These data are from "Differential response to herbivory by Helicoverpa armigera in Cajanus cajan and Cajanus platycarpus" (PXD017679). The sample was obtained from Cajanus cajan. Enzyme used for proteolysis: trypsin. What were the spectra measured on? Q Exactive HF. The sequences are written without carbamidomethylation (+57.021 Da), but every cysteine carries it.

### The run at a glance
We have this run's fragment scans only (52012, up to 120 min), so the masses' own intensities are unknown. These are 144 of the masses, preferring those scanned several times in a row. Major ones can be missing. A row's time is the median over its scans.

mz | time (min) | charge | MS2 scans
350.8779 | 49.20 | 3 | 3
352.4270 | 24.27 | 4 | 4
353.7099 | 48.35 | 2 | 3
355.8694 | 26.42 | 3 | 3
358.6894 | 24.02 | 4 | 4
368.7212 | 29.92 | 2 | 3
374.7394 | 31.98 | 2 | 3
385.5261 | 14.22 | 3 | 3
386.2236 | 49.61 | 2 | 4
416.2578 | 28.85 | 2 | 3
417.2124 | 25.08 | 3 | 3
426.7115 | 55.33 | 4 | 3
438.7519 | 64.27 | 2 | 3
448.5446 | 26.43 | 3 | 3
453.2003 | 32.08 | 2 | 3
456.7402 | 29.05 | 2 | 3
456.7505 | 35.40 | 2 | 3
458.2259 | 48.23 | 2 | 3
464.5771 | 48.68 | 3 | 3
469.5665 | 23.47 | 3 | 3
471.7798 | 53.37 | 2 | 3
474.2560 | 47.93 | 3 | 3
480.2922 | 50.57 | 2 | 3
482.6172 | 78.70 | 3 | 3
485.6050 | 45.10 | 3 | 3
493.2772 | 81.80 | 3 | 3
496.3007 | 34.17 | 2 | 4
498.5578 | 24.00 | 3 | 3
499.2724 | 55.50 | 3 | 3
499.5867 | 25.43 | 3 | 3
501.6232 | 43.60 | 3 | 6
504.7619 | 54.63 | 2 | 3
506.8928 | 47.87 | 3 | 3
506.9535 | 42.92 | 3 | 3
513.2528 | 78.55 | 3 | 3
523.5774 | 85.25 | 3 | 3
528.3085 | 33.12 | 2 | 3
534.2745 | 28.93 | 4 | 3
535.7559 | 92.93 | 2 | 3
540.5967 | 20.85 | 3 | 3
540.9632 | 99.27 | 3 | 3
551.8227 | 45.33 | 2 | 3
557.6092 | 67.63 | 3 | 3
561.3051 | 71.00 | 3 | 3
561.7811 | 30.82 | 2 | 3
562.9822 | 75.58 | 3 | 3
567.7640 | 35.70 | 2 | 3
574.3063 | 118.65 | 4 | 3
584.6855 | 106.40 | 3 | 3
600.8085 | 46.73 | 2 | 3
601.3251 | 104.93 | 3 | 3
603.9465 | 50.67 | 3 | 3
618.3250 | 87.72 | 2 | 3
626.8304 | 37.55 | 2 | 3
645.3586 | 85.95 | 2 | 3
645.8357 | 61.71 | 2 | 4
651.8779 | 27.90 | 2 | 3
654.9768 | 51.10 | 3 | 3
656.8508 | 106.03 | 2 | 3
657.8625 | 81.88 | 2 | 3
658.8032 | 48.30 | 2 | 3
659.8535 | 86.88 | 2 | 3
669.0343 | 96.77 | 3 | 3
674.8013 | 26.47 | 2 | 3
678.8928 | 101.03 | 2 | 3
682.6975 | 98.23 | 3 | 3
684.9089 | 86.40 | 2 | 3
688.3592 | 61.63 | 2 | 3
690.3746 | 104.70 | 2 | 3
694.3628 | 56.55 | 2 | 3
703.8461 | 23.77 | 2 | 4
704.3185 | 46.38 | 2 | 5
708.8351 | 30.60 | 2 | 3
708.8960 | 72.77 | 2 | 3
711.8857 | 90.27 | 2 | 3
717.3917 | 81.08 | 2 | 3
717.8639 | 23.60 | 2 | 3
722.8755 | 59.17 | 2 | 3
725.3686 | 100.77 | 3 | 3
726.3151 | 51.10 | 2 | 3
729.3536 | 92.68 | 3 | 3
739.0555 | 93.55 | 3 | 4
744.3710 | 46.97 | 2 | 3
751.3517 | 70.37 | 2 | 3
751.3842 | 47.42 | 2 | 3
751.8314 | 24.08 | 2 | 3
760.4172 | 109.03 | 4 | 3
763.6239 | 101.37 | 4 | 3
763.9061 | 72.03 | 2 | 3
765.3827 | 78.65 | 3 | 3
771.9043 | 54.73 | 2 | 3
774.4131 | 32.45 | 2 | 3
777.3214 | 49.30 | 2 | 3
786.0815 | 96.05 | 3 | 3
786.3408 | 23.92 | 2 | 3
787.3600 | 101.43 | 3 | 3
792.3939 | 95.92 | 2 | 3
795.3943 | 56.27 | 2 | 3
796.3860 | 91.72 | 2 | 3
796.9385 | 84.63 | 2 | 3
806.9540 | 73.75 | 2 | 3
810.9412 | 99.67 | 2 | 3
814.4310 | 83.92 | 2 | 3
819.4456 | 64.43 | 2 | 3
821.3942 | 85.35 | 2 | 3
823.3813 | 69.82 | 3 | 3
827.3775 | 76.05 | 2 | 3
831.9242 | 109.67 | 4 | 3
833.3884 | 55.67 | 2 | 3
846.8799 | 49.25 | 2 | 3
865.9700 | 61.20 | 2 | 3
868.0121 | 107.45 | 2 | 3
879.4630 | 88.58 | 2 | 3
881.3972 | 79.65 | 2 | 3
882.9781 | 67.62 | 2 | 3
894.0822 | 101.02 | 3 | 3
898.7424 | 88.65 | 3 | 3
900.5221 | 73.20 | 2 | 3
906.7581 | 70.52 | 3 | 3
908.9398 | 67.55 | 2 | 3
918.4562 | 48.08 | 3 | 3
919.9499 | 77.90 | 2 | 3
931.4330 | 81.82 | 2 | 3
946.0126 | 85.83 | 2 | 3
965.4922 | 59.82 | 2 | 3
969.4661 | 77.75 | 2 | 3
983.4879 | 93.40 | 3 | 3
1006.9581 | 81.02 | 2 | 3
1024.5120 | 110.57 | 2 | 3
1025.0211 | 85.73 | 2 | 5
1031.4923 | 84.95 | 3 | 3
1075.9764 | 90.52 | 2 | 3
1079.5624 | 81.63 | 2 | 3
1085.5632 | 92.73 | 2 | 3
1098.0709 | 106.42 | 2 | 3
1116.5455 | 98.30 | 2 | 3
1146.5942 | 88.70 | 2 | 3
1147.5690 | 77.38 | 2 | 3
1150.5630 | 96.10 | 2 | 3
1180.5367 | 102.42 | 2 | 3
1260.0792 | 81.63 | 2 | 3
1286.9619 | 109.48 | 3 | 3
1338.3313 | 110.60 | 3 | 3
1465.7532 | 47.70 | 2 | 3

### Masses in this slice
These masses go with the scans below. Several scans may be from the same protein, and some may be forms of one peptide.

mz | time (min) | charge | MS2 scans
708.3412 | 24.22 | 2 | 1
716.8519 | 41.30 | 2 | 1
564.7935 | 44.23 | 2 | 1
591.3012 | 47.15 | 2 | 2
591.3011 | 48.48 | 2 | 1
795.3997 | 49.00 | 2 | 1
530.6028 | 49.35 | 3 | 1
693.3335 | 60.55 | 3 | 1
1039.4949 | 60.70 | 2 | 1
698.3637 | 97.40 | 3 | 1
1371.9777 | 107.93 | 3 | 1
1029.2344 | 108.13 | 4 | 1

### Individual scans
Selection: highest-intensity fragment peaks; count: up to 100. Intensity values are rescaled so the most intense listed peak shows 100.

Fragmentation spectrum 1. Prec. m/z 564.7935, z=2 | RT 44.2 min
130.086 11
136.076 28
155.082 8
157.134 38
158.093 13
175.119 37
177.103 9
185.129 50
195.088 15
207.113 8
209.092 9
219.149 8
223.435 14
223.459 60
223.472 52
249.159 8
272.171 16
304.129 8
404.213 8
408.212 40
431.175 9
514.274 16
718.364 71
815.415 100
Fragment matches: 175.12 = y1; 272.17 = y2; 514.27 = y4; 718.36 = y6; 815.42 = y7; 408.21 = y7^2; 185.13 = b2; 158.09 = y1-NH3; 157.13 = a2; 155.08 = internal-PG
Sequences that fit: {"LAEPGFQNPR": 0.99}
From: Uncharacterized protein (KK1_023616, A0A151T288)

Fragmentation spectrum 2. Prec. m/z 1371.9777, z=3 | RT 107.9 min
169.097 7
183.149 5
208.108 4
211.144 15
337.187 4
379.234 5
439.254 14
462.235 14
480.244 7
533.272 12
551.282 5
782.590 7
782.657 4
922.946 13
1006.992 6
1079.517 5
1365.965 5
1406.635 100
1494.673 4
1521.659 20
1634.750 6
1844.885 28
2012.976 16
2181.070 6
Fragment matches: 1406.64 = y11; 1521.66 = y12; 1634.75 = y13; 1844.89 = y15; 922.95 = y15^2; 2012.98 = y17; 1006.99 = y17^2; 2181.07 = y19; 208.11 = b2-H2O; 480.24 = b5-NH3; 551.28 = b6-NH3; 1079.52 = b11-H2O; 1494.67 = b15-H2O; 1365.97 = precursor-NH3^3; 169.10 = internal-PA; 183.15 = internal-PI-CO; 211.14 = internal-PI; 337.19 = internal-PAPA; 379.23 = internal-PAPL; 439.25 = internal-PLID
Sequences that fit: {"QPIGTAAQSQDDGKDYQEPAPAPLIDPSEFTSWSFYR as its M+1 isotope": 0.60}
From: a variant or close relative of Aquaporin PIP-type 7a (KK1_020055, A0A151U969), if the peptide is right

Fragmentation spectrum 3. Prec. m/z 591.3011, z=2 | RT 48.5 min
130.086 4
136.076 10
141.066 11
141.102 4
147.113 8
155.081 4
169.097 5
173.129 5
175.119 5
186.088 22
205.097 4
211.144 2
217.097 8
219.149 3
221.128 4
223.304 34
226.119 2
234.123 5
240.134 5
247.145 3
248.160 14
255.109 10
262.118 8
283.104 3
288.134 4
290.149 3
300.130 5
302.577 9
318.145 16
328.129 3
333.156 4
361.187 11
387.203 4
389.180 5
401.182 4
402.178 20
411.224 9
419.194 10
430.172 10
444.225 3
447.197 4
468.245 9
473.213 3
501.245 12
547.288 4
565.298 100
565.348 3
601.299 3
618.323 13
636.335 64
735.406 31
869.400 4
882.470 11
Fragment matches: 147.11 = y1; 248.16 = y2; 411.22 = y3; 468.25 = y4; 565.30 = y5; 636.34 = y6; 735.41 = y7; 882.47 = y8; 186.09 = b3; 300.13 = b4; 447.20 = b5; 130.09 = y1-NH3; 547.29 = y5-H2O; 618.32 = y6-H2O; 283.10 = b4-NH3; 430.17 = b5-NH3; 141.10 = internal-AP-CO; 155.08 = internal-PG; 169.10 = internal-AP; 219.15 = internal-FV-CO; 226.12 = internal-APG; 234.12 = internal-NF-CO; 247.15 = internal-FV; 262.12 = internal-NF; 318.15 = internal-PGY; 333.16 = internal-ANF; 361.19 = internal-NFV; 389.18 = internal-APGY; 419.19 = internal-PGYT; 136.08 = imm. Y
Sequences that fit: {"GGANFVAPGYTK": 0.99}
From: Aquaporin PIP-type 7a (KK1_020055, A0A151U969)

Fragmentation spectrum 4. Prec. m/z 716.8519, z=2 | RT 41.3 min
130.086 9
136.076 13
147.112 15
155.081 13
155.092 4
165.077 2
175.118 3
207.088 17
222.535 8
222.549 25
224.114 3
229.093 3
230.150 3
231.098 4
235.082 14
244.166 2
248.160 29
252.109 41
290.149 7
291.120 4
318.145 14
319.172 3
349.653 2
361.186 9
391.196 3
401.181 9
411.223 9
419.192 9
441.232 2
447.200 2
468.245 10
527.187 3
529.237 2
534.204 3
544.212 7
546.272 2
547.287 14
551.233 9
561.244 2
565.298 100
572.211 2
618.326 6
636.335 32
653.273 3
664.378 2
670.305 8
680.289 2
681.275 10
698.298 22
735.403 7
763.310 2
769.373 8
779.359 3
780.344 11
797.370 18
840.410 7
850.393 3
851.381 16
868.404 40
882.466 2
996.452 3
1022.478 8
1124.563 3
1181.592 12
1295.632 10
Relative to scan 3, this peptide measures about 251.10 Da heavier. The peaks in common include that scan's y1, y2, y3, y4, y5, y6, y7 and y8. Moved by the same mass: that scan's b4 to 551.23 (b6 here), b5 to 698.30 (b7 here).
Fragment matches: 147.11 = y1; 248.16 = y2; 411.22 = y3; 468.25 = y4; 565.30 = y5; 636.34 = y6; 735.40 = y7; 882.47 = y8; 1124.56 = y11; 1181.59 = y12; 1295.63 = y13; 252.11 = b2; 551.23 = b6; 698.30 = b7; 349.65 = b7^2; 797.37 = b8; 868.40 = b9; 1022.48 = b11; 130.09 = y1-NH3; 230.15 = y2-H2O; 547.29 = y5-H2O; 618.33 = y6-H2O; 235.08 = b2-NH3; 291.12 = b3-H2O; 534.20 = b6-NH3; 680.29 = b7-H2O; 681.28 = b7-NH3; 779.36 = b8-H2O; 780.34 = b8-NH3; 850.39 = b9-H2O; 851.38 = b9-NH3; 224.11 = a2; 670.31 = a7; 769.37 = a8; 840.41 = a9; 155.08 = internal-PG; 229.09 = internal-NGG; 318.15 = internal-PGY; 361.19 = internal-NFV; 419.19 = internal-PGYT; 136.08 = imm. Y
Sequences that fit: {"HNGGANFVAPGYTK": 0.99}
From: Aquaporin PIP-type 7a (KK1_020055, A0A151U969)

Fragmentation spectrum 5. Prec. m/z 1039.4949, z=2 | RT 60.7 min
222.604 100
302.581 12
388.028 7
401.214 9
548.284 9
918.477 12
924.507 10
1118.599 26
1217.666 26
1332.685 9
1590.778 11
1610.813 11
Fragment matches: 401.21 = y3; 548.28 = y4; 918.48 = y8; 1118.60 = y10; 1217.67 = y11; 1332.69 = y12; 1590.78 = y14
Sequences that fit: {"[Acetyl]-MEGKEEDVSLGANKFPER": 0.90}
From: Aquaporin PIP-type 7a (KK1_020055, A0A151U969)

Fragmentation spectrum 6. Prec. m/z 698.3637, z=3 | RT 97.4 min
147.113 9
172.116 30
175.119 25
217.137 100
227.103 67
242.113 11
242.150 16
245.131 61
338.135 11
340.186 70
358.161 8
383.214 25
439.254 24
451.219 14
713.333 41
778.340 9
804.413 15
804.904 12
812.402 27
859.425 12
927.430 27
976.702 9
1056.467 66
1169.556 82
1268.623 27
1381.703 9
Fragment matches: 175.12 = y1; 383.21 = y3; 713.33 = y6; 812.40 = y7; 927.43 = y8; 1056.47 = y9; 1169.56 = y10; 1268.62 = y11; 1381.70 = y12; 804.41 = y14^2; 245.13 = b2; 859.43 = y15-H2O^2; 217.14 = a2; 227.10 = internal-PE; 242.15 = internal-LQ; 340.19 = internal-PEL; 358.16 = internal-LED; 439.25 = internal-PELV
Sequences that fit: {"MLLQPELVLEDVSQDHAR": 0.99}
From: Autophagy-related protein 3 (KK1_021526, A0A151TLH8)

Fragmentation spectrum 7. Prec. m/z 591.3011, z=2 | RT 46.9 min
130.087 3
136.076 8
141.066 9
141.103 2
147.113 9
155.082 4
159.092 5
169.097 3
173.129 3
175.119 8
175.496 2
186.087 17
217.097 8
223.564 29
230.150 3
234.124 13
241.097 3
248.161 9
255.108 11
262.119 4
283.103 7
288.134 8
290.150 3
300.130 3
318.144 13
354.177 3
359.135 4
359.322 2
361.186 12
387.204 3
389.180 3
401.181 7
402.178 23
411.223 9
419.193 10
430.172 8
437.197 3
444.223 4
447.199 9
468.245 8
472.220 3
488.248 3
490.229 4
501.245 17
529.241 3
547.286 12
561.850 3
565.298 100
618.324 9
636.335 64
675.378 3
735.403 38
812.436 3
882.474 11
Same precursor as scan 3, but 2 min earlier. The peaks in common include scan 3's y1, y2, y3, y4, y5, y6, y7 and y8.
Fragment matches: 147.11 = y1; 248.16 = y2; 411.22 = y3; 468.25 = y4; 565.30 = y5; 636.34 = y6; 735.40 = y7; 882.47 = y8; 186.09 = b3; 300.13 = b4; 447.20 = b5; 130.09 = y1-NH3; 230.15 = y2-H2O; 547.29 = y5-H2O; 618.32 = y6-H2O; 283.10 = b4-NH3; 430.17 = b5-NH3; 529.24 = b6-NH3; 141.10 = internal-AP-CO; 155.08 = internal-PG; 169.10 = internal-AP; 234.12 = internal-NF-CO; 262.12 = internal-NF; 318.14 = internal-PGY; 361.19 = internal-NFV; 389.18 = internal-APGY; 419.19 = internal-PGYT; 136.08 = imm. Y
Sequences that fit: {"GGANFVAPGYTK": 0.99}
From: Aquaporin PIP-type 7a (KK1_020055, A0A151U969)

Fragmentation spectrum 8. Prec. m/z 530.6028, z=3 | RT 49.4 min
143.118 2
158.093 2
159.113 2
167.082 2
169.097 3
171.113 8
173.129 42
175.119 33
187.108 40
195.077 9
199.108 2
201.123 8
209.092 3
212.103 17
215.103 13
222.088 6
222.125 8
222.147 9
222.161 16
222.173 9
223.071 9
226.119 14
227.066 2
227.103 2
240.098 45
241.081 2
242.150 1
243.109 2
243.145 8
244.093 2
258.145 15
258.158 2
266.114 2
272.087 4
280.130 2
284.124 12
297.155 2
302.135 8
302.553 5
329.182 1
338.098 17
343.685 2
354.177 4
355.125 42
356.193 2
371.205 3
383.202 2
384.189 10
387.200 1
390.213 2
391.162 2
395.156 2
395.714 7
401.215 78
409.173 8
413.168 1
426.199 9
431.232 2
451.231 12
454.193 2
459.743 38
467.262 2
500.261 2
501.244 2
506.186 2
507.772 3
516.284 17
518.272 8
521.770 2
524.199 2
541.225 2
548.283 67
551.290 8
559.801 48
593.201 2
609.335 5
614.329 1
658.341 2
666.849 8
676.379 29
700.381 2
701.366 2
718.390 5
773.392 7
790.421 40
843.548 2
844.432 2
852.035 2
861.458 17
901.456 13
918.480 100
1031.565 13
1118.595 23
Fragment matches: 175.12 = y1; 401.22 = y3; 548.28 = y4; 676.38 = y5; 790.42 = y6; 395.71 = y6^2; 861.46 = y7; 431.23 = y7^2; 918.48 = y8; 459.74 = y8^2; 1031.57 = y9; 516.28 = y9^2; 1118.60 = y10; 559.80 = y10^2; 609.34 = y11^2; 666.85 = y12^2; 158.09 = y1-NH3; 383.20 = y3-H2O; 384.19 = y3-NH3; 773.39 = y6-NH3; 387.20 = y6-NH3^2; 844.43 = y7-NH3; 901.46 = y8-NH3; 451.23 = y8-NH3^2; 507.77 = y9-NH3^2; 551.29 = y10-NH3^2; 658.34 = y12-NH3^2; 240.10 = b2-H2O; 241.08 = b2-NH3; 355.13 = b3-H2O; 454.19 = b4-H2O; 541.23 = b5-H2O; 143.12 = internal-LG-CO; 159.11 = internal-VS-CO; 169.10 = internal-VS-H2O; 171.11 = internal-LG; 173.13 = internal-SL-CO; 187.11 = internal-VS; 199.11 = internal-PE-CO; 201.12 = internal-SL; 209.09 = internal-PE-H2O; 215.10 = internal-DV; 227.10 = internal-PE; 242.15 = internal-LGA; 243.11 = internal-GAN; 243.15 = internal-NK; 244.09 = internal-QD; 258.15 = internal-SLG; 284.12 = internal-DVS-H2O; 302.14 = internal-DVS; 329.18 = internal-SLGA; 356.19 = internal-LGAN; 371.21 = internal-GANK; 390.21 = internal-NKF
Sequences that fit: {"EQDVSLGANKFPER": 0.99}
From: a variant or close relative of Aquaporin PIP-type 7a (KK1_020055, A0A151U969)

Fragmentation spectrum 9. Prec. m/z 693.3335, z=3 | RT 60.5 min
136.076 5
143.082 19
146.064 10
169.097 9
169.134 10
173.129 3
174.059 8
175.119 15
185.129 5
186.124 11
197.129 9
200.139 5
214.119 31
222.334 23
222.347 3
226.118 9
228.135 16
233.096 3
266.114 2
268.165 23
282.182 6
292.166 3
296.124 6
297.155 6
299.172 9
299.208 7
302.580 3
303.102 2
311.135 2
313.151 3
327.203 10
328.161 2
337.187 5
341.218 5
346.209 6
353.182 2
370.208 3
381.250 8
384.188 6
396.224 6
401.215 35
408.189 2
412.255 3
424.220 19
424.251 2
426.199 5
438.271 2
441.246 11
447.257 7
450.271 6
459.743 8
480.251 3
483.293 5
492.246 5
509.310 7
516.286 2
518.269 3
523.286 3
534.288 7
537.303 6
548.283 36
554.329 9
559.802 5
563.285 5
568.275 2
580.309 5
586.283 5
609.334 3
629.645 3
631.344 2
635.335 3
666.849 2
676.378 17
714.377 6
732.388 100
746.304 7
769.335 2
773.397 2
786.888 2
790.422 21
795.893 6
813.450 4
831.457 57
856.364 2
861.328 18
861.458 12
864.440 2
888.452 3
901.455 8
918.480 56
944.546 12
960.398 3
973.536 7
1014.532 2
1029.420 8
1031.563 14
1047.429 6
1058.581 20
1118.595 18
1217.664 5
The same neutral mass as scan 5, in a different charge state and at about the same time. Shared peaks include scan 5's y3, y4, y8, y10 and y11.
Fragment matches: 175.12 = y1; 401.22 = y3; 548.28 = y4; 676.38 = y5; 790.42 = y6; 861.46 = y7; 918.48 = y8; 459.74 = y8^2; 1031.56 = y9; 516.29 = y9^2; 1118.60 = y10; 559.80 = y10^2; 1217.66 = y11; 609.33 = y11^2; 666.85 = y12^2; 795.89 = y14^2; 888.45 = y16^2; 174.06 = b1; 303.10 = b2; 746.30 = b6; 861.33 = b7; 960.40 = b8; 1047.43 = b9; 384.19 = y3-NH3; 773.40 = y6-NH3; 901.46 = y8-NH3; 1014.53 = y9-NH3; 786.89 = y14-H2O^2; 1029.42 = b9-H2O; 146.06 = a1
Sequences that fit: {"[Acetyl]-MEGKEEDVSLGANKFPER": 0.99}
From: Aquaporin PIP-type 7a (KK1_020055, A0A151U969)
Further peaks fit a co-eluting peptide: AAALNIVPTSTGAAK, charge 2, m/z 692.89; its peaks: 143.08 = b2; 214.12 = b3; 327.20 = b4; 346.21 = y4; 441.25 = b5; 447.26 = y5; 534.29 = y6; 554.33 = b6; 635.34 = y7; 732.39 = y8; 831.46 = y9; 944.55 = y10; 1058.58 = y11

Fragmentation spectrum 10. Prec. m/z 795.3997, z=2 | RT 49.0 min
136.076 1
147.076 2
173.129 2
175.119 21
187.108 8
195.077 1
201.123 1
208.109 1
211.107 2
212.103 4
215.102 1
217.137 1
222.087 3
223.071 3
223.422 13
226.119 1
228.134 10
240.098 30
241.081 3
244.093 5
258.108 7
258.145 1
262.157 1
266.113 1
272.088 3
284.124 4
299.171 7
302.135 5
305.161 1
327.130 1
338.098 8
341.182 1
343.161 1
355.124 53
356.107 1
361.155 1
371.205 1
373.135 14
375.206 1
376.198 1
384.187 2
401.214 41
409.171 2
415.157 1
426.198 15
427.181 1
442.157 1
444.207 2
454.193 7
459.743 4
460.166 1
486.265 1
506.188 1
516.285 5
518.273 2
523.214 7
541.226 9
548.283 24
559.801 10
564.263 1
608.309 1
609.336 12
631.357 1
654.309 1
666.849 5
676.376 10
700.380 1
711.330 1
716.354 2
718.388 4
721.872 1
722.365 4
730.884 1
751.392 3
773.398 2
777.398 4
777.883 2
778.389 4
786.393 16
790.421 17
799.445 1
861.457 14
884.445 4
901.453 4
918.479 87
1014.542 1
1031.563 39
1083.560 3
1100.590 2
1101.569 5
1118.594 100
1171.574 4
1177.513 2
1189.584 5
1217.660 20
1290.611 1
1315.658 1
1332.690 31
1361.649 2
The same neutral mass as scan 8, at another charge and at about the same time. Recurring here: that scan's y8, y8^2, y9, y9^2, y10, y10^2, y11^2 and y12^2.
Fragment matches: 175.12 = y1; 401.21 = y3; 548.28 = y4; 676.38 = y5; 790.42 = y6; 861.46 = y7; 918.48 = y8; 459.74 = y8^2; 1031.56 = y9; 516.29 = y9^2; 1118.59 = y10; 559.80 = y10^2; 1217.66 = y11; 609.34 = y11^2; 1332.69 = y12; 666.85 = y12^2; 730.88 = y13^2; 258.11 = b2; 373.14 = b3; 1189.58 = b11; 384.19 = y3-NH3; 773.40 = y6-NH3; 901.45 = y8-NH3; 1014.54 = y9-NH3; 1100.59 = y10-H2O; 1101.57 = y10-NH3; 1315.66 = y12-NH3; 721.87 = y13-H2O^2; 722.37 = y13-NH3^2; 240.10 = b2-H2O; 241.08 = b2-NH3; 355.12 = b3-H2O; 356.11 = b3-NH3; 454.19 = b4-H2O; 541.23 = b5-H2O; 654.31 = b6-H2O; 711.33 = b7-H2O; 1171.57 = b11-H2O; 786.39 = precursor-H2O^2; 173.13 = internal-SL-CO; 187.11 = internal-VS; 201.12 = internal-SL; 215.10 = internal-DV; 244.09 = internal-QD; 258.15 = internal-SLG; 284.12 = internal-DVS-H2O; 302.14 = internal-DVS; 343.16 = internal-QDV; 371.21 = internal-GANK
Sequences that fit: {"EQDVSLGANKFPER": 0.99}
From: a variant or close relative of Aquaporin PIP-type 7a (KK1_020055, A0A151U969)

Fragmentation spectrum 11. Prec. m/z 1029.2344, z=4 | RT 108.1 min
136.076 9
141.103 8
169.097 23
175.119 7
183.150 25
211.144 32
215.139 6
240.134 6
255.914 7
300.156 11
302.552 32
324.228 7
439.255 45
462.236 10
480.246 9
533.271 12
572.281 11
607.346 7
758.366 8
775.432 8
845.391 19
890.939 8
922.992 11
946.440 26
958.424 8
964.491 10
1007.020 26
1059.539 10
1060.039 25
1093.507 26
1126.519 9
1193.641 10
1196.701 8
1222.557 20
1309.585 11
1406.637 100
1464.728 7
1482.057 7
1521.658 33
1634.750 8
Fragment matches: 175.12 = y1; 572.28 = y4; 758.37 = y5; 845.39 = y6; 946.44 = y7; 1093.51 = y8; 1222.56 = y9; 1309.59 = y10; 1406.64 = y11; 1521.66 = y12; 1634.75 = y13; 480.25 = b5-NH3; 964.49 = b10-H2O; 958.42 = b18-NH3^2; 1126.52 = b22-NH3^2; 141.10 = internal-PA-CO; 169.10 = internal-PA; 183.15 = internal-PI-CO; 211.14 = internal-PI; 240.13 = internal-APA; 324.23 = internal-PLI; 439.26 = internal-PLID; 607.35 = internal-PAPLID; 136.08 = imm. Y
Sequences that fit: {"QPIGTAAQSQDDGKDYQEPAPAPLIDPSEFTSWSFYR as its M+1 isotope": 0.90}
From: a variant or close relative of Aquaporin PIP-type 7a (KK1_020055, A0A151U969)

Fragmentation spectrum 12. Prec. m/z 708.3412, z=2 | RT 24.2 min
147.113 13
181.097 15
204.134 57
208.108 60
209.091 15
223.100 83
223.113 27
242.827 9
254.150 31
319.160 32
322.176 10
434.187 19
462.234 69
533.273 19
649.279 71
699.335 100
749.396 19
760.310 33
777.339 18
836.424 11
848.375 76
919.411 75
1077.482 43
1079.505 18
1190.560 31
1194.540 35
Fragment matches: 147.11 = y1; 204.13 = y2; 319.16 = y3; 434.19 = y4; 649.28 = y6; 777.34 = y7; 848.38 = y8; 919.41 = y9; 1077.48 = y11; 1190.56 = y12; 760.31 = y7-NH3; 208.11 = b2-H2O; 209.09 = b2-NH3; 322.18 = b3-NH3; 749.40 = b8-H2O; 836.42 = b9-H2O; 1079.51 = b11-H2O; 1194.54 = b12-H2O; 699.34 = precursor-H2O^2
Sequences that fit: {"QPIGTAAQSQDDGK": 0.99}
From: Aquaporin PIP-type 7a (KK1_020055, A0A151U969)

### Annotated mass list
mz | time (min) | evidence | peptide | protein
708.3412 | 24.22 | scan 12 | QPIGTAAQSQDDGK | Aquaporin PIP-type 7a (A0A151U969)
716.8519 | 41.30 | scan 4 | HNGGANFVAPGYTK | Aquaporin PIP-type 7a (A0A151U969)
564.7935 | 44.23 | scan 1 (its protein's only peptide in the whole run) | LAEPGFQNPR | Uncharacterized protein (A0A151T288) (rests on one peptide)
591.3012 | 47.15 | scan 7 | GGANFVAPGYTK | Aquaporin PIP-type 7a (A0A151U969)
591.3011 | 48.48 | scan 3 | GGANFVAPGYTK | Aquaporin PIP-type 7a (A0A151U969)
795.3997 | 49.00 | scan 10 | EQDVSLGANKFPER | a variant or close relative of Aquaporin PIP-type 7a (A0A151U969)
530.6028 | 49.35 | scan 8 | EQDVSLGANKFPER | a variant or close relative of Aquaporin PIP-type 7a (A0A151U969)
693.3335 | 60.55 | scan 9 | [Acetyl]-MEGKEEDVSLGANKFPER | Aquaporin PIP-type 7a (A0A151U969)
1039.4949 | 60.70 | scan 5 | [Acetyl]-MEGKEEDVSLGANKFPER | Aquaporin PIP-type 7a (A0A151U969)
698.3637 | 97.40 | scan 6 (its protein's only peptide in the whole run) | MLLQPELVLEDVSQDHAR | Autophagy-related protein 3 (A0A151TLH8) (rests on one peptide)
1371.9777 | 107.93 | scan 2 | QPIGTAAQSQDDGKDYQEPAPAPLIDPSEFTSWSFYR as its M+1 isotope (uncertain) | a variant or close relative of Aquaporin PIP-type 7a (A0A151U969), if the peptide is right
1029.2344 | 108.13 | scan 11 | QPIGTAAQSQDDGKDYQEPAPAPLIDPSEFTSWSFYR as its M+1 isotope | a variant or close relative of Aquaporin PIP-type 7a (A0A151U969)

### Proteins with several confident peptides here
- Scans 3, 4, 5, 7, 8, 9, 10, 11 and 12: 6 peptides of Aquaporin PIP-type 7a (KK1_020055, A0A151U969) or of its close relatives. Scan 2 may belong here too.